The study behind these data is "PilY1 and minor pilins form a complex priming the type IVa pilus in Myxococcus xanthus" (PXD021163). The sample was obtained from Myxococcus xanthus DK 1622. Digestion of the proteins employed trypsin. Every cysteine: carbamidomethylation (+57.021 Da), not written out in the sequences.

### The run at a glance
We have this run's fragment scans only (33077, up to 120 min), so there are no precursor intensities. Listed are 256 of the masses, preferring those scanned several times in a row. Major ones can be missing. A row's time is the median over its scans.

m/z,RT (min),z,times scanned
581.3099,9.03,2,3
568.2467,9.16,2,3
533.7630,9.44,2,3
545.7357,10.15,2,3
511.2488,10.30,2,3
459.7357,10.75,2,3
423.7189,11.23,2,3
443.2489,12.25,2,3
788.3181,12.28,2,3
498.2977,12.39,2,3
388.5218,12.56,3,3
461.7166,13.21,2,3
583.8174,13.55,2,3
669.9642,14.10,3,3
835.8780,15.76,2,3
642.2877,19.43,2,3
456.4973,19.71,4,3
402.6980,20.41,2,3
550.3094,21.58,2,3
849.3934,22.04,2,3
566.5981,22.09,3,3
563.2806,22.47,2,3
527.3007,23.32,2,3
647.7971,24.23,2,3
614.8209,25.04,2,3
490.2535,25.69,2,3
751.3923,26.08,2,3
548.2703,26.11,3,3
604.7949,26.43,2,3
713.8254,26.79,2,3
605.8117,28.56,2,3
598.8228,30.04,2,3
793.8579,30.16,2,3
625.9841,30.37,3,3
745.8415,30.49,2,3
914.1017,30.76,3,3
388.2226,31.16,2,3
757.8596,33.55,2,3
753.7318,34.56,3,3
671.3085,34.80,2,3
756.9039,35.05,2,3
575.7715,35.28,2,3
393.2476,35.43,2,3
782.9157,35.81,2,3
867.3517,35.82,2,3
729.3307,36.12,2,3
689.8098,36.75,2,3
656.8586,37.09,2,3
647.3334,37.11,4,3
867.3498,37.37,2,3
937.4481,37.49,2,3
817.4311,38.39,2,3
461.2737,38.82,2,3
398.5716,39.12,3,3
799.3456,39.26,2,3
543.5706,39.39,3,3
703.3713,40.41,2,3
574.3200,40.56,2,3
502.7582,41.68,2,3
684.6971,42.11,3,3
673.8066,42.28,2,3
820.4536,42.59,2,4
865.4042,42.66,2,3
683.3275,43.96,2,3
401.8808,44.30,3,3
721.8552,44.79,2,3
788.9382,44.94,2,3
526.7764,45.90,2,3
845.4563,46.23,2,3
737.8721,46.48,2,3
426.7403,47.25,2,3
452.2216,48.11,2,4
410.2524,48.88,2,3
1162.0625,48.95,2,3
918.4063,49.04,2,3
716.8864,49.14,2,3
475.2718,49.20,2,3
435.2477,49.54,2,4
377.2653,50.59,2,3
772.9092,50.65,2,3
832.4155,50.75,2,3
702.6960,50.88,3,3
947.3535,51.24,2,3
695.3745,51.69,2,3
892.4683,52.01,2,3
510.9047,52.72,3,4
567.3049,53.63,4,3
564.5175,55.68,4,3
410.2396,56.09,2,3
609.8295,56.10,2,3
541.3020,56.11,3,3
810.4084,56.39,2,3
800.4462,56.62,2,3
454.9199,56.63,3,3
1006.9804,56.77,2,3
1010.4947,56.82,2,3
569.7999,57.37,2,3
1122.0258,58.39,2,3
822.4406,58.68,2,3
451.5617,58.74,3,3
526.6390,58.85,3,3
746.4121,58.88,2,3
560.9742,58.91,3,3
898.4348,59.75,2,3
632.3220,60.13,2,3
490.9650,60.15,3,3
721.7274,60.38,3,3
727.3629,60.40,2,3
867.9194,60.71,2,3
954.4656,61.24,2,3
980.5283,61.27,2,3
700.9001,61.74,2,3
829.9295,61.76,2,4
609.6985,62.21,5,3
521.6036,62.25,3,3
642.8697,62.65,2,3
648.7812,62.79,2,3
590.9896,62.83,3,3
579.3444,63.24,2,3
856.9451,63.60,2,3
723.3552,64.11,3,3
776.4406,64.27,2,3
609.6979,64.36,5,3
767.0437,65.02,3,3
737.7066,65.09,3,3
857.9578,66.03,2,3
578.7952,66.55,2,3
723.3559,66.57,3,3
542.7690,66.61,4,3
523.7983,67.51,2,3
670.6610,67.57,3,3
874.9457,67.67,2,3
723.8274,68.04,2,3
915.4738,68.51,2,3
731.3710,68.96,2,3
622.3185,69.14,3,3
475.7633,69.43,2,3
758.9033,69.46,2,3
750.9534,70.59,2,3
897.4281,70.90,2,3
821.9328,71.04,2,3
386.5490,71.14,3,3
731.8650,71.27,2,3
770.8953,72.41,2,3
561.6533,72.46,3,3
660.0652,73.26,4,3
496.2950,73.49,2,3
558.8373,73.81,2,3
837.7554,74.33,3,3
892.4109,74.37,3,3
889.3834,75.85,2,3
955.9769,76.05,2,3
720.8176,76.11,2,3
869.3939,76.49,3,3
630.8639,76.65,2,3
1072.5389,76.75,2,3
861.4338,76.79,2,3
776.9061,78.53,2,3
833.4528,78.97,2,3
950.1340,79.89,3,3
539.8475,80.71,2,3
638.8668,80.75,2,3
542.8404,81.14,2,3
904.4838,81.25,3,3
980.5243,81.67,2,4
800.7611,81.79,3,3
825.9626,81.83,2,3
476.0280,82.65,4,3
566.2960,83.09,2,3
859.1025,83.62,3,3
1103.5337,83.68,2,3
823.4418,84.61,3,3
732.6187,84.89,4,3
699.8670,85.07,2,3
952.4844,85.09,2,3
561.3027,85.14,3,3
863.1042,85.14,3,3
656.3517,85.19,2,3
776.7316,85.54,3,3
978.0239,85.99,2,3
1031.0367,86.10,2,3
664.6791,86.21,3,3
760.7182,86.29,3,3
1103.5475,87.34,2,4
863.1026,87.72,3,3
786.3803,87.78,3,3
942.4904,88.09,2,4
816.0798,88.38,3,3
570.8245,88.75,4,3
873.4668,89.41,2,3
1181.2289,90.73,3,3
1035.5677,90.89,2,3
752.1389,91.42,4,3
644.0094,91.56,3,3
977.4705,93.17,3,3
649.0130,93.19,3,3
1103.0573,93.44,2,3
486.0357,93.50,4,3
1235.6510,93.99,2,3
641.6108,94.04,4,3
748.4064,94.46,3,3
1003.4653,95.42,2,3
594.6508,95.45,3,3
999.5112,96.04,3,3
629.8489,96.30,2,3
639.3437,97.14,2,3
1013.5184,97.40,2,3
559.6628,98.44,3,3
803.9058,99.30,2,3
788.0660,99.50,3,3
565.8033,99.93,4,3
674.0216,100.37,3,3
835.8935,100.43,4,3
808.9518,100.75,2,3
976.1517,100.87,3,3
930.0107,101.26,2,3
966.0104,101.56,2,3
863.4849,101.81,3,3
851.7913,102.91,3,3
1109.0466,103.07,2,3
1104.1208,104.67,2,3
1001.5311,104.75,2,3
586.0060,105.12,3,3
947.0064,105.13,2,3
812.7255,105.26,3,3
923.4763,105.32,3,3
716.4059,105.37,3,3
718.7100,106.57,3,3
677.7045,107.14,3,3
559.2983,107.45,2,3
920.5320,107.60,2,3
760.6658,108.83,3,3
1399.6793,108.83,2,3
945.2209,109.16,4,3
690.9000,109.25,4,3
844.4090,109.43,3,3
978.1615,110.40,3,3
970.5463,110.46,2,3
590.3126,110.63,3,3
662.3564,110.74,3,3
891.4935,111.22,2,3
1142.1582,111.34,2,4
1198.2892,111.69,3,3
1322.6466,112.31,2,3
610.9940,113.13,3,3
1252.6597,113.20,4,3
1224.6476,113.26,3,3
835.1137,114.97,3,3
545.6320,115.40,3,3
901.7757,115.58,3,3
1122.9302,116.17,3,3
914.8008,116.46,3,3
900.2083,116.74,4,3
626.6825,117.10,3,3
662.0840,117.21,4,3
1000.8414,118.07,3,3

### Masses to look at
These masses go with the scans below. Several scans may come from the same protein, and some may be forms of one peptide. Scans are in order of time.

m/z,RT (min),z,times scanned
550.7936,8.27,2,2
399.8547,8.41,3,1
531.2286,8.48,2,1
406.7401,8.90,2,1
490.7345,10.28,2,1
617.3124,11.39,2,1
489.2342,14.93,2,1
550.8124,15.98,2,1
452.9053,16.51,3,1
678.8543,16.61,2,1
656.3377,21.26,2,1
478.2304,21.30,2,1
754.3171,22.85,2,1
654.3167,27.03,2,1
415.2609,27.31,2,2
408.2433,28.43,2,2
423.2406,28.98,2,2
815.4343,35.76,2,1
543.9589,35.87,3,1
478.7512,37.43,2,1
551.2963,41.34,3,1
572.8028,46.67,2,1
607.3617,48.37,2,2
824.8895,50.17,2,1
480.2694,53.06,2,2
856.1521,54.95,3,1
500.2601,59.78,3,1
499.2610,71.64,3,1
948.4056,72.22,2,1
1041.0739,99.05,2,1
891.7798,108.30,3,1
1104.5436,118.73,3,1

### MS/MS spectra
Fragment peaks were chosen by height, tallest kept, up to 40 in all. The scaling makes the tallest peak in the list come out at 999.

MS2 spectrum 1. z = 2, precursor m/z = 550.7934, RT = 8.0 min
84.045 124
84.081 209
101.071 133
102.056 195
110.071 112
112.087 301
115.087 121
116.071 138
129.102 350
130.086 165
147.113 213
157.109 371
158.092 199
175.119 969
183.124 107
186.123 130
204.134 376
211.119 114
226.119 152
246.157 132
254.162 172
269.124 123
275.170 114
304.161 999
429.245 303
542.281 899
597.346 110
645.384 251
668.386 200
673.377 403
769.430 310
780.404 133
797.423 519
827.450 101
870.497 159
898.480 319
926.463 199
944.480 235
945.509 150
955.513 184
Best candidate: RAQALGAEER
Assignment confidence: secure
Protein: Dipeptidyl-peptidase (MXAN_2498, Q1D9F6)
Assigned peaks:
- imm(E-H2O), 84.045
- imm(Q), 101.071
- imm(E), 102.056
- imm(R-NH3), 112.087
- y(1)-H2O, 157.109
- y(1)-NH3, 158.092
- y(1), 175.119
- b(2)-NH3, 211.119
- y(2), 304.161
- p-NH3^2+, 542.281
- b(6), 597.346
- b(7), 668.386
- a(8), 769.430
- b(8)-NH3, 780.404
- b(8), 797.423
- b(9), 926.463
- y(9), 944.480
Probable co-eluting peptide: RPPPPGAPGAGK [z=2] - y(1) 147.113, y(2) 204.134, b(2) 254.162, y(3) 275.170, y(5) 429.245, b(7) 673.377, b(9) 827.450, y(11) 945.509, b(11) 955.513

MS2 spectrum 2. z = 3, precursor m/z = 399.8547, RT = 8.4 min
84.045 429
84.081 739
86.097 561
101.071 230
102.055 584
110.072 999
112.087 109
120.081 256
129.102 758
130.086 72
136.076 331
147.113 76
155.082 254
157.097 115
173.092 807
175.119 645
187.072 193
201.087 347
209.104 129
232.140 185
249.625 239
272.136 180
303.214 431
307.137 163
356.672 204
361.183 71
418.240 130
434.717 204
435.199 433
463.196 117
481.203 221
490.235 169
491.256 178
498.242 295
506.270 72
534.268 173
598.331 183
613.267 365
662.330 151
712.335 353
Best candidate: AEEGVVDHEGR
Assignment confidence: secure
Protein: Cholesterol oxidase (MXAN_1504, Q1DC67)
Assigned peaks:
- imm(E-H2O), 84.045
- imm(E), 102.055
- imm(H), 110.072
- imm(R-NH3), 112.087
- GV-CO internal, 129.102
- GV internal, 157.097
- a(2), 173.092
- y(1), 175.119
- EG internal, 187.072
- b(2), 201.087
- y(2), 232.140
- y(4)^2+, 249.625
- y(5)^2+, 307.137
- y(6)^2+, 356.672
- y(3), 361.183
- y(8)^2+, 434.717
- VDHE internal, 481.203
- y(9)-H2O^2+, 490.235
- y(4), 498.242
- y(5), 613.267
- y(6), 712.335
Probable co-eluting peptide: RDYVPM[+15.9949]DKR [z=3] - b(2) 272.136, y(2) 303.214, y(3) 418.240, b(3) 435.199, b(4) 534.268, y(5) 662.330

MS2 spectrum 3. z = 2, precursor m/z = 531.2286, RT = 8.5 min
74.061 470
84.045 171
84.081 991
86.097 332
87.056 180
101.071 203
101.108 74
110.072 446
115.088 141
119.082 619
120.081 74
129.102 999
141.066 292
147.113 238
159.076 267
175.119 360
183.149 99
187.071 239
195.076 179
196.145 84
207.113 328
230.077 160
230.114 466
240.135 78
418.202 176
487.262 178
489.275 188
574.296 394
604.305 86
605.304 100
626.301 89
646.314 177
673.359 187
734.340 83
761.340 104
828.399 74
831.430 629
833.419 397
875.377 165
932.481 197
Best candidate: ADNDDLRDQ
Assignment confidence: probable
Protein: Lipoprotein (MXAN_5737, Q1D0E9)
Assigned peaks:
- imm(Q-NH3), 84.045
- imm(L/I), 86.097
- imm(N), 87.056
- imm(Q), 101.071
- a(2), 159.076
- b(2), 187.071
- y(3), 418.202
- y(5), 646.314
- y(6), 761.340
- y(7), 875.377
Probable co-eluting peptide: TQGTVSPSGAR [z=2] - y(1) 175.119, b(2) 230.114, y(5) 487.262, y(6) 574.296, y(7) 673.359, y(9) 831.430

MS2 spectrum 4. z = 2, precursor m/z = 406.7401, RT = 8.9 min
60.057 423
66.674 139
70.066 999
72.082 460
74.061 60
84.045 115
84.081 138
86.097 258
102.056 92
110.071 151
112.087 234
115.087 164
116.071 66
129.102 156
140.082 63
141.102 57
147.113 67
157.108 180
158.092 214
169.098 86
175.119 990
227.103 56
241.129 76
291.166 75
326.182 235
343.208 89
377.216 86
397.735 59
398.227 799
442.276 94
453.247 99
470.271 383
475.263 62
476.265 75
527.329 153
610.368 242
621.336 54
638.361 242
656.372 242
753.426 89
Best candidate: REALPAR
Assignment confidence: secure
Protein: Vitamin B12-dependent ribonucleotide reductase (MXAN_2925, Q1D887)
Assigned peaks:
- imm(P), 70.066
- imm(E-H2O), 84.045
- imm(L/I), 86.097
- imm(E), 102.056
- imm(R-NH3), 112.087
- PA-CO internal, 141.102
- y(1)-H2O, 157.108
- y(1)-NH3, 158.092
- PA internal, 169.098
- y(1), 175.119
- y(3)-NH3, 326.182
- y(3), 343.208
- p-H2O^2+, 397.735
- p-NH3^2+, 398.227
- a(4), 442.276
- b(4)-NH3, 453.247
- b(4), 470.271
- y(5), 527.329
- a(6), 610.368
- b(6)-NH3, 621.336
- b(6), 638.361
- y(6), 656.372

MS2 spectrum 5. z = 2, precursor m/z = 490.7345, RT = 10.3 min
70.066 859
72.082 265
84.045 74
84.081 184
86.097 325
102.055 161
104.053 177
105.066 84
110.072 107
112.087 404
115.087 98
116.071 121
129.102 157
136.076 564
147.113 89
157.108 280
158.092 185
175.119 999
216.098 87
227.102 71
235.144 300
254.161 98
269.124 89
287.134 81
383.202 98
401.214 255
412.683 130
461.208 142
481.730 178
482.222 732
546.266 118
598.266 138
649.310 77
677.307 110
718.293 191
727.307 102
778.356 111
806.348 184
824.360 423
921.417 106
Best candidate: RPEYMER
Assignment confidence: secure
Protein: Dipeptidyl-peptidase (MXAN_2498, Q1D9F6)
Assigned peaks:
- imm(P), 70.066
- imm(E-H2O), 84.045
- imm(E), 102.055
- imm(M), 104.053
- imm(R-NH3), 112.087
- imm(Y), 136.076
- y(1)-H2O, 157.108
- y(1)-NH3, 158.092
- y(1), 175.119
- PE internal, 227.102
- b(2), 254.161
- y(2)-NH3, 287.134
- b(3), 383.202
- y(6)^2+, 412.683
- p-H2O^2+, 481.730
- p-NH3^2+, 482.222
- b(4), 546.266
- y(4), 598.266
- a(5), 649.310
- b(5), 677.307
- y(5), 727.307
- a(6), 778.356
- b(6), 806.348
- y(6), 824.360

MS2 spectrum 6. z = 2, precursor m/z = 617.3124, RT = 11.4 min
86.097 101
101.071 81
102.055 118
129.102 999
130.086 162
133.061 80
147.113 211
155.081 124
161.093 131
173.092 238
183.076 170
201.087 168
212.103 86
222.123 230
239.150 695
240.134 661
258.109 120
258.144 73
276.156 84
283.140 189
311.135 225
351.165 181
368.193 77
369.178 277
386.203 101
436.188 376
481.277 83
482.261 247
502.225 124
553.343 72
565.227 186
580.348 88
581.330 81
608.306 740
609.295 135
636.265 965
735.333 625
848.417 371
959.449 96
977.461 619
Best candidate: QKELVAECEK
Assignment confidence: secure
Protein: Dipeptidyl-peptidase (MXAN_2498, Q1D9F6)
Assigned peaks:
- imm(L/I), 86.097
- a(1), 101.071
- imm(E), 102.055
- y(1)-H2O, 129.102
- y(1)-NH3, 130.086
- y(1), 147.113
- AE-CO internal, 173.092
- AE-H2O internal, 183.076
- AE internal, 201.087
- b(2)-H2O, 239.150
- b(2)-NH3, 240.134
- y(2)-H2O, 258.144
- y(2), 276.156
- b(3)-H2O, 368.193
- b(3)-NH3, 369.178
- b(3), 386.203
- y(3), 436.188
- b(4)-H2O, 481.277
- b(4)-NH3, 482.261
- y(4), 565.227
- b(5)-H2O, 580.348
- b(5)-NH3, 581.330
- p-H2O^2+, 608.306
- y(5), 636.265
- y(6), 735.333
- y(7), 848.417
- y(8)-H2O, 959.449
- y(8), 977.461

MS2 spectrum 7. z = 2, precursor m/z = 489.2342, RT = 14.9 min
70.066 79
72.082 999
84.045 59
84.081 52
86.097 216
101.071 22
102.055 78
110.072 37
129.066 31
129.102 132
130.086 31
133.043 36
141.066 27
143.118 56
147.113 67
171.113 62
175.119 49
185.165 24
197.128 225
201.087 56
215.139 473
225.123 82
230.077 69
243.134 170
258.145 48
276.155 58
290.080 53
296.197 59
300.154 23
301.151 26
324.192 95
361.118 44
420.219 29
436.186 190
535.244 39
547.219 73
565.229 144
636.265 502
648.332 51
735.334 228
Against scan 6, the neutral mass is about 256.16 Da lighter. Shared peaks include that scan's y(1), y(2), y(3), y(4), y(5) and y(6).
Best candidate: ELVAECEK
Assignment confidence: secure
Protein: Dipeptidyl-peptidase (MXAN_2498, Q1D9F6)
Assigned peaks:
- imm(V), 72.082
- imm(E-H2O), 84.045
- imm(K-NH3), 84.081
- imm(L/I), 86.097
- a(1), 102.055
- y(1)-H2O, 129.102
- y(1)-NH3, 130.086
- imm(C(cam)), 133.043
- VA-CO internal, 143.118
- y(1), 147.113
- VA internal, 171.113
- AE internal, 201.087
- a(2), 215.139
- b(2)-H2O, 225.123
- b(2), 243.134
- y(2)-H2O, 258.145
- y(2), 276.155
- EC internal, 290.080
- VAE internal, 300.154
- b(3)-H2O, 324.192
- AEC internal, 361.118
- y(3), 436.186
- y(4)-H2O, 547.219
- y(4), 565.229
- y(5), 636.265
- y(6), 735.334

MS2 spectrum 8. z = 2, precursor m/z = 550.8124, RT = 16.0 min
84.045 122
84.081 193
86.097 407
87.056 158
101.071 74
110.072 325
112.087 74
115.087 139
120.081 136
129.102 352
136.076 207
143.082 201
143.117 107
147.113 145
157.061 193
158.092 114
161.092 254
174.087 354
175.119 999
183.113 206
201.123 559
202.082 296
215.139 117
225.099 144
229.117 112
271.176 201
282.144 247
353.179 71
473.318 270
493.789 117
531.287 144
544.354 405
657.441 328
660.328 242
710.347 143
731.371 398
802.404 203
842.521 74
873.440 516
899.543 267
Best candidate: NSGGQLAGLKR
Assignment confidence: secure
Protein: Dipeptidyl-peptidase (MXAN_2498, Q1D9F6)
Assigned peaks:
- imm(Q-NH3), 84.045
- imm(K-NH3), 84.081
- imm(L/I), 86.097
- a(1), 87.056
- imm(Q), 101.071
- imm(R-NH3), 112.087
- y(1)-NH3, 158.092
- a(2), 174.087
- y(1), 175.119
- b(2), 202.082
- y(4), 473.318
- y(10)^2+, 493.789
- y(5), 544.354
- y(6), 657.441
- y(8), 842.521
- y(9), 899.543
Probable co-eluting peptide: EVAAAEQEVR [z=2] - b(2) 229.117, y(4) 531.287, y(5) 660.328, y(6) 731.371, y(7) 802.404, y(8) 873.440

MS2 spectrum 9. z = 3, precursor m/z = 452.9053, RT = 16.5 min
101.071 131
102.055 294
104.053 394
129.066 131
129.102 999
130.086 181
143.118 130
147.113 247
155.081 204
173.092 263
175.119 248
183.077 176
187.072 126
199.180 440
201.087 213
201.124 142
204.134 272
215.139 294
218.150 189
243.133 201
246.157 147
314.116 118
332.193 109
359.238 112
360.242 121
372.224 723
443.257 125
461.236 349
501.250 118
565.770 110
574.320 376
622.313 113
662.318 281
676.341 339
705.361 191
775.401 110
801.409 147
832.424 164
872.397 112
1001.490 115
Best candidate: ILEAEGEKDPAGK
Assignment confidence: secure
Protein: Dipeptidyl-peptidase (MXAN_2498, Q1D9F6)
Assigned peaks:
- imm(E), 102.055
- y(1)-H2O, 129.102
- y(1)-NH3, 130.086
- y(1), 147.113
- a(2), 199.180
- y(2), 204.134
- y(4), 372.224
- y(10)^2+, 501.250
- y(11)^2+, 565.770
- y(12)^2+, 622.313
- y(8), 801.409
- y(10), 1001.490

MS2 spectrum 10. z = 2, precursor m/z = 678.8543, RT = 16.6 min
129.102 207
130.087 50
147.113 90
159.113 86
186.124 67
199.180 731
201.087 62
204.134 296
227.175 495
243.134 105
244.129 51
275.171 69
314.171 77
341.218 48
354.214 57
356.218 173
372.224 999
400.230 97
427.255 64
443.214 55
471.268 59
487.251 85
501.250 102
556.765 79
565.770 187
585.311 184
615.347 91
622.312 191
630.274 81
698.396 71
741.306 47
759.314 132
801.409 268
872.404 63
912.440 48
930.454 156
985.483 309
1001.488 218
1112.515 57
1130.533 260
The same neutral mass as scan 9, at another charge and at about the same time. The peaks in common include scan 9's y(1), y(2), y(4), y(8), y(10), y(10)^2+, y(11)^2+ and y(12)^2+.
Best candidate: ILEAEGEKDPAGK
Assignment confidence: secure
Protein: Dipeptidyl-peptidase (MXAN_2498, Q1D9F6)
Assigned peaks:
- y(1)-H2O, 129.102
- y(1)-NH3, 130.087
- y(1), 147.113
- y(2)-H2O, 186.124
- a(2), 199.180
- EA internal, 201.087
- y(2), 204.134
- b(2), 227.175
- LE internal, 243.134
- KD internal, 244.129
- y(3), 275.171
- LEA internal, 314.171
- y(4)-H2O, 354.214
- b(3), 356.218
- y(4), 372.224
- b(4), 427.255
- LEAE internal, 443.214
- y(5), 487.251
- y(10)^2+, 501.250
- y(11)-H2O^2+, 556.765
- y(11)^2+, 565.770
- y(6), 615.347
- y(12)^2+, 622.312
- y(8), 801.409
- y(9)-H2O, 912.440
- y(9), 930.454
- b(9), 985.483
- y(10), 1001.488
- y(11)-H2O, 1112.515
- y(11), 1130.533

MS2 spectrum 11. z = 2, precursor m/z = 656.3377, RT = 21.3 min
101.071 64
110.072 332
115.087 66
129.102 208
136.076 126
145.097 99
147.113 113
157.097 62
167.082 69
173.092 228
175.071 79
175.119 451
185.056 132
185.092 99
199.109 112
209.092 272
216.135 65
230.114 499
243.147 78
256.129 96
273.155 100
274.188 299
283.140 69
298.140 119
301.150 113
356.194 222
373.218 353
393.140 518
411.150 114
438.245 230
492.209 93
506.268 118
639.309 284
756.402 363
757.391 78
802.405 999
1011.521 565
Best candidate: TAGAPSAPAQADVR
Assignment confidence: probable
Protein: Bacterial pre-peptidase C-terminal domain protein (MXAN_5800, Q1D086)
Assigned peaks:
- imm(Q), 101.071
- a(2), 145.097
- b(2), 173.092
- y(1), 175.119
- b(3), 230.114
- APS internal, 256.129
- a(4), 273.155
- y(2), 274.188
- b(4)-H2O, 283.140
- b(4), 301.150
- y(10)^2+, 506.268
- y(7), 756.402
- y(10), 1011.521

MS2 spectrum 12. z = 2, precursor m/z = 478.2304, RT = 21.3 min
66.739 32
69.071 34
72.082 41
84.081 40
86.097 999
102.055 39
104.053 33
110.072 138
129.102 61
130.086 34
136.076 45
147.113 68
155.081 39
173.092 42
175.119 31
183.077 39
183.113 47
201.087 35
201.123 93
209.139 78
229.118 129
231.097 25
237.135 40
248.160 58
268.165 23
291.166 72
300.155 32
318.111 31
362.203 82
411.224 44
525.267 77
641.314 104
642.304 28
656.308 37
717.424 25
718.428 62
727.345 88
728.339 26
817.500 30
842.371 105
Best candidate: IDAMYAGSK
Assignment confidence: secure
Protein: Dipeptidyl-peptidase (MXAN_2498, Q1D9F6)
Assigned peaks:
- imm(K-NH3), 84.081
- imm(L/I), 86.097
- imm(M), 104.053
- y(1)-H2O, 129.102
- y(1)-NH3, 130.086
- imm(Y), 136.076
- y(1), 147.113
- y(4)-NH3^2+, 173.092
- a(2), 201.123
- b(2), 229.118
- y(3), 291.166
- b(3), 300.155
- DAM internal, 318.111
- y(4), 362.203
- y(5), 525.267
- y(6), 656.308
- y(7), 727.345
- y(8), 842.371

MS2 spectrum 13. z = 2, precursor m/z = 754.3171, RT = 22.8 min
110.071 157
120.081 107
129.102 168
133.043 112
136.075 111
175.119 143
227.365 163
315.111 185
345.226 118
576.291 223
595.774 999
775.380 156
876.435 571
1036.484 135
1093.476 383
Best candidate: DDSPGCTAQACGLR
Assignment confidence: secure
Protein: thioredoxin-dependent peroxiredoxin (MXAN_6536, Q1CY65)
Assigned peaks:
- imm(C(cam)), 133.043
- y(1), 175.119
- PGC internal, 315.111
- y(3), 345.226
- y(5), 576.291
- y(11)^2+, 595.774
- y(7), 775.380
- y(8), 876.435
- y(9), 1036.484
- y(10), 1093.476

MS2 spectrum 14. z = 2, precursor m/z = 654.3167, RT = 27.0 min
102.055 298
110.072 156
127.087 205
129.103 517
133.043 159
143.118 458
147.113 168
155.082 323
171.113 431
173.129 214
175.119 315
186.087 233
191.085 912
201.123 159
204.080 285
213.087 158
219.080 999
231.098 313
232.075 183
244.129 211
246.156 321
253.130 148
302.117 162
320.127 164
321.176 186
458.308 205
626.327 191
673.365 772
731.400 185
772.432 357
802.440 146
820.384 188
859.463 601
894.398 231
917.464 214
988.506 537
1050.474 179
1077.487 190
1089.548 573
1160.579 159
Best candidate: M[+15.9949]ATESVGQLEAR
Assignment confidence: secure
Protein: Dipeptidyl-peptidase (MXAN_2498, Q1D9F6)
Assigned peaks:
- imm(E), 102.055
- b(2)-CH4SO, 155.082
- y(1), 175.119
- GQ internal, 186.087
- a(2), 191.085
- TE-H2O internal, 213.087
- b(2), 219.080
- TE internal, 231.098
- SVG internal, 244.129
- y(2), 246.156
- b(3)-H2O, 302.117
- b(3), 320.127
- y(6), 673.365
- y(7), 772.432
- y(8), 859.463
- y(9), 988.506
- y(10), 1089.548
Probable co-eluting peptide: CACDASADGLIR [z=2] - b(2) 232.075, y(4) 458.308, y(7) 731.400, y(8) 802.440, y(9) 917.464

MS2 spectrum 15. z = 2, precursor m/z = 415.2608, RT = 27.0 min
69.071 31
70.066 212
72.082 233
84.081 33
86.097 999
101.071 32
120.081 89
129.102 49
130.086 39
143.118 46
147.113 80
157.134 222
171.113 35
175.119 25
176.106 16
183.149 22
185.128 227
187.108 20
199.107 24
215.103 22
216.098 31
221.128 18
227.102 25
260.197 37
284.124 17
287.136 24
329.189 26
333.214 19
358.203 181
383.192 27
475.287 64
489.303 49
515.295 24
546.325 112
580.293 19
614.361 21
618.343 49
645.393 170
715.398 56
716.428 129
Best candidate: IAVASQLK
Assignment confidence: secure
Protein: Dipeptidyl-peptidase (MXAN_2498, Q1D9F6)
Assigned peaks:
- imm(V), 72.082
- imm(K-NH3), 84.081
- imm(L/I), 86.097
- imm(Q), 101.071
- y(1)-H2O, 129.102
- y(1)-NH3, 130.086
- AV-CO internal, 143.118
- y(1), 147.113
- a(2), 157.134
- AV internal, 171.113
- b(2), 185.128
- SQ internal, 216.098
- y(2), 260.197
- ASQ internal, 287.136
- y(4), 475.287
- y(5), 546.325
- y(6), 645.393
- y(7), 716.428
Probable co-eluting peptide: LPEGVSVK [z=2] - y(3) 333.214, y(5) 489.303, y(6) 618.343, y(7) 715.398

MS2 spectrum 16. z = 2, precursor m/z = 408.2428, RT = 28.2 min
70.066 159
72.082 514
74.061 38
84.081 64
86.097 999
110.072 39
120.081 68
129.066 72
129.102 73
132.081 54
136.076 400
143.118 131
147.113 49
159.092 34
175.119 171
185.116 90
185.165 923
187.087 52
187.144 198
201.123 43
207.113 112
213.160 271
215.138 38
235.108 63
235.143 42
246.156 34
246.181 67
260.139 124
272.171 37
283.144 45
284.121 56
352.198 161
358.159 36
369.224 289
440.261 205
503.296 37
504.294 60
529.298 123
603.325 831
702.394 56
Best candidate: LVYAPPR
Assignment confidence: secure
Protein: Dipeptidyl-peptidase (MXAN_2498, Q1D9F6)
Assigned peaks:
- imm(P), 70.066
- imm(V), 72.082
- imm(L/I), 86.097
- imm(Y), 136.076
- y(1), 175.119
- a(2), 185.165
- YA-CO internal, 207.113
- b(2), 213.160
- YA internal, 235.108
- y(2), 272.171
- y(3)-NH3, 352.198
- y(3), 369.224
- y(4), 440.261
- y(5), 603.325
- y(6), 702.394

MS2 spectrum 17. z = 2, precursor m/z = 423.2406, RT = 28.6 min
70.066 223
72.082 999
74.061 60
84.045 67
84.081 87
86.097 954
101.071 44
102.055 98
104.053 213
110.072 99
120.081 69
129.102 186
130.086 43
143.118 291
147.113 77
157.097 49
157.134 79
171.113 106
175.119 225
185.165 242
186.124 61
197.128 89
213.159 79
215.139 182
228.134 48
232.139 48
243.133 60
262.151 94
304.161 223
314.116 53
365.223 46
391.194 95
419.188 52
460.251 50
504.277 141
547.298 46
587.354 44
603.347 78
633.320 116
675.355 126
Best candidate: VLTLDER
Assignment confidence: favoured
Other contenders: ELVLESR, outside chance
More than one peptide fits the precursor and some of the fragments.
Protein: Dipeptidyl-peptidase (MXAN_2498, Q1D9F6), if the peptide is right
Assigned peaks, taking the likeliest candidate:
- imm(V), 72.082
- imm(T), 74.061
- imm(E-H2O), 84.045
- imm(L/I), 86.097
- imm(E), 102.055
- y(1), 175.119
- a(2), 185.165
- LT-H2O internal, 197.128
- b(2), 213.159
- LT internal, 215.139
- y(2), 304.161
- y(3), 419.188
- y(5), 633.320

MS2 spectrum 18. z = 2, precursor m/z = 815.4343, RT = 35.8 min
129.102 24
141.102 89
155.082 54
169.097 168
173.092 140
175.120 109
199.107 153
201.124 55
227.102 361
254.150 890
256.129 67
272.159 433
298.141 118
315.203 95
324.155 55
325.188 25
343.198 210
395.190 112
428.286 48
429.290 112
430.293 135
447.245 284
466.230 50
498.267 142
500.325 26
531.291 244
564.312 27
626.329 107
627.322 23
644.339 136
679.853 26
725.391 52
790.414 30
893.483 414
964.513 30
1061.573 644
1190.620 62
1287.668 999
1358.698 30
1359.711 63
Best candidate: ATVAPEPAPAVQPEPR
Assignment confidence: secure
Protein: Vitamin B12-dependent ribonucleotide reductase (MXAN_2925, Q1D887)
Assigned peaks:
- AP-CO internal, 141.102
- b(2)-H2O, 155.082
- AP internal, 169.097
- b(2), 173.092
- y(1), 175.120
- PE-CO internal, 199.107
- TV internal, 201.124
- PE internal, 227.102
- b(3)-H2O, 254.150
- b(3), 272.159
- APE internal, 298.141
- a(4), 315.203
- PEP internal, 324.155
- b(4)-H2O, 325.188
- b(4), 343.198
- APEP internal, 395.190
- y(8)^2+, 447.245
- y(4), 498.267
- y(10)^2+, 531.291
- PAPAVQ internal, 564.312
- y(5), 626.329
- y(12)^2+, 644.339
- y(13)^2+, 679.853
- y(6), 725.391
- y(8), 893.483
- y(9), 964.513
- y(10), 1061.573
- y(11), 1190.620
- y(12), 1287.668
- b(14), 1358.698

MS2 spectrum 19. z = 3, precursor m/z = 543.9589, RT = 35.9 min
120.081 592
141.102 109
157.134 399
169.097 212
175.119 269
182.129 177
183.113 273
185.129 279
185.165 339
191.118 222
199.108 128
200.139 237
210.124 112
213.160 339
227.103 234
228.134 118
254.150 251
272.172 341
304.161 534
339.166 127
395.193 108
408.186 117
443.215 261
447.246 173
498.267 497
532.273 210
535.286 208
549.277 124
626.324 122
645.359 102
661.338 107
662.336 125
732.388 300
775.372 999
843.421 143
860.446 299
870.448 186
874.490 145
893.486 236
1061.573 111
Same neutral mass as scan 18, at another charge and at about the same time. Shared peaks include that scan's y(1), y(4), y(5), y(8), y(8)^2+ and y(10).
Best candidate: ATVAPEPAPAVQPEPR
Assignment confidence: probable
Protein: Vitamin B12-dependent ribonucleotide reductase (MXAN_2925, Q1D887)
Assigned peaks:
- y(1), 175.119
- b(3)-H2O, 254.150
- y(2), 272.172
- APEP internal, 395.193
- y(8)^2+, 447.246
- y(4), 498.267
- y(5), 626.324
- y(8), 893.486
- y(10), 1061.573

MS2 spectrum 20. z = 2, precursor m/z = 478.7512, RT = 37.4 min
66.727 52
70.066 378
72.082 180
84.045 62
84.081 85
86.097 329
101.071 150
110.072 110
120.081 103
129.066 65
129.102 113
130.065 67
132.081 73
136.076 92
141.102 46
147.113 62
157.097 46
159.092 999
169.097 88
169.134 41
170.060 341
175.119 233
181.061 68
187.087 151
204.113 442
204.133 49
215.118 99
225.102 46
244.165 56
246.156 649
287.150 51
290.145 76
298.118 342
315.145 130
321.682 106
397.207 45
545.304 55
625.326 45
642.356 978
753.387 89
Best candidate: WQPALDAR
Assignment confidence: secure
Protein: Dipeptidyl-peptidase (MXAN_2498, Q1D9F6)
Assigned peaks:
- imm(P), 70.066
- imm(Q-NH3), 84.045
- imm(L/I), 86.097
- imm(Q), 101.071
- PA-CO internal, 141.102
- imm(W), 159.092
- PA internal, 169.097
- y(1), 175.119
- y(2), 246.156
- a(2), 287.150
- b(2)-NH3, 298.118
- b(2), 315.145
- y(6)^2+, 321.682
- PALD internal, 397.207
- y(5), 545.304
- y(6)-NH3, 625.326
- y(6), 642.356
- y(7)-NH3, 753.387

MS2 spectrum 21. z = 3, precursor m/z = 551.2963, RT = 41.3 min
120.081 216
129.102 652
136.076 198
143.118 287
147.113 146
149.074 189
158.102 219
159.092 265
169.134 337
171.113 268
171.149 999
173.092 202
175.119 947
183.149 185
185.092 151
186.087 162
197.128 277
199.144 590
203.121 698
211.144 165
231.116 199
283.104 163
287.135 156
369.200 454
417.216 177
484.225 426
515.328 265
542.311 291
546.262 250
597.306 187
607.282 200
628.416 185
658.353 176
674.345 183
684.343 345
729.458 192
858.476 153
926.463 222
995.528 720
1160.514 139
Best candidate: VVATGQTPTLSLDGHR
Assignment confidence: probable
Protein: Lipoprotein (MXAN_5737, Q1D0E9)
Assigned peaks:
- a(2), 171.149
- y(1), 175.119
- b(2), 199.144
- TGQ internal, 287.135
- y(3), 369.200
- y(4), 484.225
- y(5), 597.306
- y(6), 684.343
- y(9), 995.528

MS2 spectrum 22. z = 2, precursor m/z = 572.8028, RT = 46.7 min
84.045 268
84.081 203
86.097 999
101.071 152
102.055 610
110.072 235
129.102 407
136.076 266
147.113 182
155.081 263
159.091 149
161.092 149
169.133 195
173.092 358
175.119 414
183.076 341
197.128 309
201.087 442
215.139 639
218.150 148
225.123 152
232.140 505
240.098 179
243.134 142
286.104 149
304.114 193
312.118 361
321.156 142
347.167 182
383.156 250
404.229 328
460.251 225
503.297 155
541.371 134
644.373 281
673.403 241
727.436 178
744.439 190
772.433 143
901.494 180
Best candidate: EAEAAVAVWAK
Assignment confidence: secure
Protein: Dipeptidyl-peptidase (MXAN_2498, Q1D9F6)
Assigned peaks:
- imm(E-H2O), 84.045
- imm(K-NH3), 84.081
- a(1), 102.055
- y(1)-H2O, 129.102
- y(1), 147.113
- imm(W), 159.091
- a(2), 173.092
- b(2)-H2O, 183.076
- b(2), 201.087
- y(2), 218.150
- b(3)-H2O, 312.118
- b(4)-H2O, 383.156
- y(3), 404.229
- y(4), 503.297
- y(6), 673.403
- y(7), 744.439

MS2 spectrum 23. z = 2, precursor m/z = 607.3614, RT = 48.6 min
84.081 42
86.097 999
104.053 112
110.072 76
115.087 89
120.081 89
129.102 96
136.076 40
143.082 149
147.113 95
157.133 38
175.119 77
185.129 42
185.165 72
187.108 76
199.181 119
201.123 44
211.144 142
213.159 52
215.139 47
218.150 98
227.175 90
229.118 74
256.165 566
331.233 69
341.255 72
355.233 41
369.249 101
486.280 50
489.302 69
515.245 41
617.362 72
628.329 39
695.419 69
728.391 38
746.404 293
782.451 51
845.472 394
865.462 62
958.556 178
Best candidate: AALLVEQSAIAK
Assignment confidence: secure
Protein: Dipeptidyl-peptidase (MXAN_2498, Q1D9F6)
Assigned peaks:
- imm(K-NH3), 84.081
- imm(L/I), 86.097
- a(2), 115.087
- y(1)-H2O, 129.102
- b(2), 143.082
- y(1), 147.113
- AL-CO internal, 157.133
- AL internal, 185.129
- LV-CO internal, 185.165
- LL-CO internal, 199.181
- y(2)-NH3, 201.123
- LV internal, 213.159
- y(2), 218.150
- LL internal, 227.175
- VE internal, 229.118
- b(3), 256.165
- y(3), 331.233
- a(4), 341.255
- b(4), 369.249
- y(5), 489.302
- y(6), 617.362
- y(7)-H2O, 728.391
- y(7), 746.404
- y(8), 845.472
- y(9), 958.556

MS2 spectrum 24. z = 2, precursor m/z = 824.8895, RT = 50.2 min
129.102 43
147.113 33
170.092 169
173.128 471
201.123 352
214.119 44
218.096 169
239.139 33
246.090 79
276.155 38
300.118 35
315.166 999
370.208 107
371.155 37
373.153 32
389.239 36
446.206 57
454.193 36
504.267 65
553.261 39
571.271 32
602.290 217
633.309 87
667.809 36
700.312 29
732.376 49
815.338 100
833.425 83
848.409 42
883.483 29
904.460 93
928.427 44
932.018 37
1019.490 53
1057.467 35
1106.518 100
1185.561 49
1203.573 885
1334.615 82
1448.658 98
Best candidate: TVNMPSDATVEDIEK
Assignment confidence: secure
Protein: Vitamin B12-dependent ribonucleotide reductase (MXAN_2925, Q1D887)
Assigned peaks:
- y(1)-H2O, 129.102
- y(1), 147.113
- a(2), 173.128
- b(2), 201.123
- VN internal, 214.119
- NM-CO internal, 218.096
- NM internal, 246.090
- y(2), 276.155
- PSD internal, 300.118
- b(3), 315.166
- PSDA internal, 371.155
- y(3), 389.239
- b(4), 446.206
- y(4), 504.267
- PSDATV internal, 571.271
- y(11)^2+, 602.290
- y(5), 633.309
- y(12)^2+, 667.809
- y(6), 732.376
- y(7), 833.425
- y(8), 904.460
- y(9), 1019.490
- y(10), 1106.518
- y(11)-H2O, 1185.561
- y(11), 1203.573
- y(12), 1334.615
- y(13), 1448.658

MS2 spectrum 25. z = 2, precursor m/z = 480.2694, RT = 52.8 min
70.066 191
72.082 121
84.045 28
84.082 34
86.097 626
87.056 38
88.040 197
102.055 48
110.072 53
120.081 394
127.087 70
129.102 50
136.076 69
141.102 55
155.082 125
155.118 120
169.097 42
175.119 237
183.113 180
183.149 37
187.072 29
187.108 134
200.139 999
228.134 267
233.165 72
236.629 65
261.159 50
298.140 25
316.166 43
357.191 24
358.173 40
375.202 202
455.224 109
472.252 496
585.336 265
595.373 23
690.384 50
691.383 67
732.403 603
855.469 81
Best candidate: NLFLPAER
Assignment confidence: secure
Protein: Dipeptidyl-peptidase (MXAN_2498, Q1D9F6)
Assigned peaks:
- imm(P), 70.066
- imm(E-H2O), 84.045
- imm(L/I), 86.097
- a(1), 87.056
- imm(E), 102.055
- imm(F), 120.081
- PA-CO internal, 141.102
- PA internal, 169.097
- y(1), 175.119
- a(2), 200.139
- b(2), 228.134
- LF-CO internal, 233.165
- y(4)^2+, 236.629
- LF internal, 261.159
- PAE internal, 298.140
- b(3)-H2O, 357.191
- b(3)-NH3, 358.173
- b(3), 375.202
- y(4)-NH3, 455.224
- y(4), 472.252
- b(5), 585.336
- y(6), 732.403

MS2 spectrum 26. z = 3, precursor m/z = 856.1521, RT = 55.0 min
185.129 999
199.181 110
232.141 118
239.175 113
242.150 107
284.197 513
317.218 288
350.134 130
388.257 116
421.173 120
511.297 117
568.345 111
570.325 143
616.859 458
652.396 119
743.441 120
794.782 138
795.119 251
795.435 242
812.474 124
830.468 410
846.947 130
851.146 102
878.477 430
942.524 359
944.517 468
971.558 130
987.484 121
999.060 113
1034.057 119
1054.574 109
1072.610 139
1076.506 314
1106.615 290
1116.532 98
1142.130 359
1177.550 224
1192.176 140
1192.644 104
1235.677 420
Best candidate: IAVASQLKGLHNVYKNSGGQLAGLK
Assignment confidence: secure
Protein: Dipeptidyl-peptidase (MXAN_2498, Q1D9F6)
Assigned peaks:
- b(2), 185.129
- QL internal, 242.150
- b(3), 284.197
- y(3), 317.218
- y(4), 388.257
- b(6), 570.325
- b(12)^2+, 616.859
- y(8), 743.441
- y(23)^3+, 794.782
- y(23)^3+ iso1, 795.119
- y(9), 830.468
- y(17)^2+, 878.477
- y(18)^2+, 942.524
- y(10), 944.517
- y(19)^2+, 999.060
- y(20)-NH3^2+, 1054.574
- y(11), 1072.610
- y(21)^2+, 1106.615
- y(22)^2+, 1142.130
- y(12), 1235.677

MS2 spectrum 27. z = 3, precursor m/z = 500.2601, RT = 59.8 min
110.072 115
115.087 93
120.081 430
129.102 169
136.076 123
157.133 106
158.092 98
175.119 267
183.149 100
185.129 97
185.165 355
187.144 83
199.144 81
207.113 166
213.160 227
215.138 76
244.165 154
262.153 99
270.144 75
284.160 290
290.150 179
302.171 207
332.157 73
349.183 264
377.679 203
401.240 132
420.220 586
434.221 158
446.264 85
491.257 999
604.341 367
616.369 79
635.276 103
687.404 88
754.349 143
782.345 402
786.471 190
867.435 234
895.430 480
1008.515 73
Best candidate: SFDREFLLAASSR
Assignment confidence: secure
Protein: Dipeptidyl-peptidase (MXAN_2498, Q1D9F6)
Assigned peaks:
- imm(F), 120.081
- LA-CO internal, 157.133
- y(1)-NH3, 158.092
- y(1), 175.119
- LA internal, 185.129
- a(2), 207.113
- y(2), 262.153
- y(3)-NH3, 332.157
- y(3), 349.183
- y(4), 420.220
- y(5), 491.257
- y(6), 604.341
- b(5), 635.276
- a(6), 754.349
- b(6), 782.345
- a(7), 867.435
- b(7), 895.430
- b(8), 1008.515

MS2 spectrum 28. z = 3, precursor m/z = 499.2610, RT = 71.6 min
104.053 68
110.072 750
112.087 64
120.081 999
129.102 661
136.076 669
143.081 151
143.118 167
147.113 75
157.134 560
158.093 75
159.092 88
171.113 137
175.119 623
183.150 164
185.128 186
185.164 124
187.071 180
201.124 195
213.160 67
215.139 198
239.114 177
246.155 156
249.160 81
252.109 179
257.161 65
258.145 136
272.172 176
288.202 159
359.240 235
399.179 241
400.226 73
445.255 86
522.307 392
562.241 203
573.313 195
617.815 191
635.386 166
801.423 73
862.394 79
Best candidate: NHFYLGELYLAR
Assignment confidence: secure
Protein: Tetratricopeptide repeat protein (MXAN_3329, Q1D745)
Assigned peaks:
- imm(H), 110.072
- imm(R-NH3), 112.087
- imm(F), 120.081
- imm(Y), 136.076
- LG-CO internal, 143.118
- LA-CO internal, 157.134
- y(1)-NH3, 158.093
- LG internal, 171.113
- y(1), 175.119
- LA internal, 185.128
- GE internal, 187.071
- y(2), 246.155
- b(2), 252.109
- y(3), 359.240
- b(3), 399.179
- y(4), 522.307
- b(4), 562.241
- y(5), 635.386

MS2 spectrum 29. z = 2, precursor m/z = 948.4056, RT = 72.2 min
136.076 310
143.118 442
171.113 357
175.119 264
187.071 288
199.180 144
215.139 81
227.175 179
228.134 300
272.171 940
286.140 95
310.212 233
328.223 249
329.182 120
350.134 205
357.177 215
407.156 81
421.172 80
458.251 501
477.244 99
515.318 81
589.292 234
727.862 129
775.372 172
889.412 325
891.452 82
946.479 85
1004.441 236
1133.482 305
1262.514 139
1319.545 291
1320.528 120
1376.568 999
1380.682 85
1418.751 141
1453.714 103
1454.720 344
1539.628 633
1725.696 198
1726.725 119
Best candidate: AVGEYGGEEDNWMWPR
Assignment confidence: secure
Protein: Dipeptidyl-peptidase (MXAN_2498, Q1D9F6)
Assigned peaks:
- imm(Y), 136.076
- a(2), 143.118
- b(2), 171.113
- y(1), 175.119
- GE internal, 187.071
- b(3), 228.134
- y(2), 272.171
- VGE internal, 286.140
- a(4), 329.182
- GEY internal, 350.134
- b(4), 357.177
- GEYG internal, 407.156
- y(3), 458.251
- y(4), 589.292
- y(5), 775.372
- y(6), 889.412
- y(7), 1004.441
- y(8), 1133.482
- y(9), 1262.514
- y(10), 1319.545
- y(11), 1376.568
- y(12), 1539.628
- y(14), 1725.696

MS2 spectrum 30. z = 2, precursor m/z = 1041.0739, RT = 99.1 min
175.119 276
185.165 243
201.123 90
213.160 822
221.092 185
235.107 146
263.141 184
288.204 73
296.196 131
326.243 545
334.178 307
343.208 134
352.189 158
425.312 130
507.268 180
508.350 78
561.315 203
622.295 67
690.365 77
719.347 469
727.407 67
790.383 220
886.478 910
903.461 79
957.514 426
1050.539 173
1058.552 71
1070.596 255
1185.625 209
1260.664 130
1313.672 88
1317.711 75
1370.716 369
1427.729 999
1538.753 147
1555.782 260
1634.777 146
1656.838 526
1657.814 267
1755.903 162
Best candidate: VLIVTQGGGADLAPVESWLR
Assignment confidence: secure
Protein: histidine kinase (MXAN_2386, Q1D9R7)
Assigned peaks:
- y(1), 175.119
- a(2), 185.165
- VT internal, 201.123
- b(2), 213.160
- y(2), 288.204
- b(3), 326.243
- b(4), 425.312
- b(5)-H2O, 508.350
- y(4), 561.315
- y(7), 886.478
- y(8), 957.514
- y(9), 1070.596
- y(10), 1185.625
- y(13), 1370.716
- y(14), 1427.729
- y(15)-NH3, 1538.753
- y(15), 1555.782
- y(16), 1656.838
- y(17), 1755.903

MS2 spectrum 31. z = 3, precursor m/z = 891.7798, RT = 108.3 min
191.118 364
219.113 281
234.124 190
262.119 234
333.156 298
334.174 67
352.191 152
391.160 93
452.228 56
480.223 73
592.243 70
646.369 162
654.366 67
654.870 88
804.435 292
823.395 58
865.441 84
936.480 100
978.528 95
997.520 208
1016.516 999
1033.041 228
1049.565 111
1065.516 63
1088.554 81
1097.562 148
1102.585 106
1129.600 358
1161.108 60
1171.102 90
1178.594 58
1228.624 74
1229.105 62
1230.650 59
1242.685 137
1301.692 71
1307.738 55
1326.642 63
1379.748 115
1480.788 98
Best candidate: AFNFEAGEVDITHLLPDSAPFQVR
Assignment confidence: secure
Protein: Lipoprotein (MXAN_5737, Q1D0E9)
Assigned peaks:
- a(2), 191.118
- b(2), 219.113
- FN-CO internal, 234.124
- FN internal, 262.119
- b(3), 333.156
- NFE internal, 391.160
- a(4), 452.228
- b(4), 480.223
- b(5)-NH3, 592.243
- y(5), 646.369
- y(7), 804.435
- y(18)^2+, 997.520
- y(9), 1016.516
- y(19)^2+, 1033.041
- y(20)-H2O^2+, 1088.554
- y(20)^2+, 1097.562
- y(10), 1129.600
- y(21)^2+, 1171.102
- y(11), 1242.685
- y(12), 1379.748
- y(13), 1480.788

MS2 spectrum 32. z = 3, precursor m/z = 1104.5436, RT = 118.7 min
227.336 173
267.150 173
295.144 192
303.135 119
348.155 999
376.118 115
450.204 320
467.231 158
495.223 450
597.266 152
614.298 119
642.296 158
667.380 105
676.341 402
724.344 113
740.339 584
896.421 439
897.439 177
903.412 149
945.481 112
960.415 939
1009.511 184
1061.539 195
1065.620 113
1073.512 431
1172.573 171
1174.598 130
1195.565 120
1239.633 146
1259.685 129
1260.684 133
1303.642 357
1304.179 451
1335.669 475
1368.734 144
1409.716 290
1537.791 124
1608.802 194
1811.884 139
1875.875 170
Best candidate: AEFFFPLATQGVKPNDFVMVLGYPGM[+15.9949]TYR
Assignment confidence: probable
Protein: Dipeptidyl-peptidase (MXAN_2498, Q1D9F6)
Assigned peaks:
- FF-CO internal, 267.150
- FF internal, 295.144
- b(3), 348.155
- a(4), 467.231
- b(4), 495.223
- a(5), 614.298
- b(5), 642.296
- y(6)-CH4SO, 676.341
- y(6), 740.339
- y(8)-CH4SO, 896.421
- y(7), 903.412
- y(8), 960.415
- y(9)-CH4SO, 1009.511
- b(19)-H2O^2+, 1061.539
- y(9), 1073.512
- y(10), 1172.573
- y(11), 1303.642
- y(24)^2+, 1335.669
- y(16)-CH4SO, 1811.884
- y(16), 1875.875

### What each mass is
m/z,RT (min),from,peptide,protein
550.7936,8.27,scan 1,RAQALGAEER,Dipeptidyl-peptidase (Q1D9F6)
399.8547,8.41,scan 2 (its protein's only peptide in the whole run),AEEGVVDHEGR,Cholesterol oxidase (Q1DC67) (rests on one peptide)
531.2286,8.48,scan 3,ADNDDLRDQ,Lipoprotein (Q1D0E9)
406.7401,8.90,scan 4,REALPAR,Vitamin B12-dependent ribonucleotide reductase (Q1D887)
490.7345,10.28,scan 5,RPEYMER,Dipeptidyl-peptidase (Q1D9F6)
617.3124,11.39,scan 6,QKELVAECEK,Dipeptidyl-peptidase (Q1D9F6)
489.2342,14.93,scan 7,ELVAECEK,Dipeptidyl-peptidase (Q1D9F6)
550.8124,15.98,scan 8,NSGGQLAGLKR,Dipeptidyl-peptidase (Q1D9F6)
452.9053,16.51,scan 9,ILEAEGEKDPAGK,Dipeptidyl-peptidase (Q1D9F6)
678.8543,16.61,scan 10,ILEAEGEKDPAGK,Dipeptidyl-peptidase (Q1D9F6)
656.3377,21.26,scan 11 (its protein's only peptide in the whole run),TAGAPSAPAQADVR,Bacterial pre-peptidase C-terminal domain protein (Q1D086) (rests on one peptide)
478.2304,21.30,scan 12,IDAMYAGSK,Dipeptidyl-peptidase (Q1D9F6)
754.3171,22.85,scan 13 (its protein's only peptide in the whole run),DDSPGCTAQACGLR,thioredoxin-dependent peroxiredoxin (Q1CY65) (rests on one peptide)
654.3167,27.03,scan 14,M[+15.9949]ATESVGQLEAR,Dipeptidyl-peptidase (Q1D9F6)
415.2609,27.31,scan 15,IAVASQLK,Dipeptidyl-peptidase (Q1D9F6)
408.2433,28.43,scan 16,LVYAPPR,Dipeptidyl-peptidase (Q1D9F6)
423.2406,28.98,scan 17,VLTLDER (uncertain),"Dipeptidyl-peptidase (Q1D9F6), if the peptide is right"
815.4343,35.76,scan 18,ATVAPEPAPAVQPEPR,Vitamin B12-dependent ribonucleotide reductase (Q1D887)
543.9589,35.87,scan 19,ATVAPEPAPAVQPEPR,Vitamin B12-dependent ribonucleotide reductase (Q1D887)
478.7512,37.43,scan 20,WQPALDAR,Dipeptidyl-peptidase (Q1D9F6)
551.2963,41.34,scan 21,VVATGQTPTLSLDGHR,Lipoprotein (Q1D0E9)
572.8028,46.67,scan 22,EAEAAVAVWAK,Dipeptidyl-peptidase (Q1D9F6)
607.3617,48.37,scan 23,AALLVEQSAIAK,Dipeptidyl-peptidase (Q1D9F6)
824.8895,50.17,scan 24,TVNMPSDATVEDIEK,Vitamin B12-dependent ribonucleotide reductase (Q1D887)
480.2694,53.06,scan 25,NLFLPAER,Dipeptidyl-peptidase (Q1D9F6)
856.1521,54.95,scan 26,IAVASQLKGLHNVYKNSGGQLAGLK,Dipeptidyl-peptidase (Q1D9F6)
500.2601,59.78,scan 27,SFDREFLLAASSR,Dipeptidyl-peptidase (Q1D9F6)
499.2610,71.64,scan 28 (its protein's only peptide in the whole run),NHFYLGELYLAR,Tetratricopeptide repeat protein (Q1D745) (rests on one peptide)
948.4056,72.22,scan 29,AVGEYGGEEDNWMWPR,Dipeptidyl-peptidase (Q1D9F6)
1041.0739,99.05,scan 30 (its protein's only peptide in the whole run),VLIVTQGGGADLAPVESWLR,histidine kinase (Q1D9R7) (rests on one peptide)
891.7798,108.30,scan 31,AFNFEAGEVDITHLLPDSAPFQVR,Lipoprotein (Q1D0E9)
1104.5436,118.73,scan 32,AEFFFPLATQGVKPNDFVMVLGYPGM[+15.9949]TYR,Dipeptidyl-peptidase (Q1D9F6)

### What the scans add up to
- Scans 1, 5, 6, 7, 8, 9, 10, 12, 14, 15, 16, 20, 22, 23, 25, 26, 27, 29 and 32: 18 peptides of Dipeptidyl-peptidase (MXAN_2498, Q1D9F6). These scans cover residues 153-162, 192-214, 244-272, 300-338, 347-357, 363-395, 421-427, 442-449, 458-467, 488-496 and 506-517 of its 725 residues. Scan 17 may belong here too.
- Scans 3, 21 and 31: 3 peptides of Lipoprotein (MXAN_5737, Q1D0E9). These scans cover residues 71-86, 142-165 and 190-198 of its 198 residues.
- Scans 4, 18, 19 and 24: 3 peptides of Vitamin B12-dependent ribonucleotide reductase (MXAN_2925, Q1D887). These scans cover residues 671-685, 726-741 and 872-878 of its 930 residues.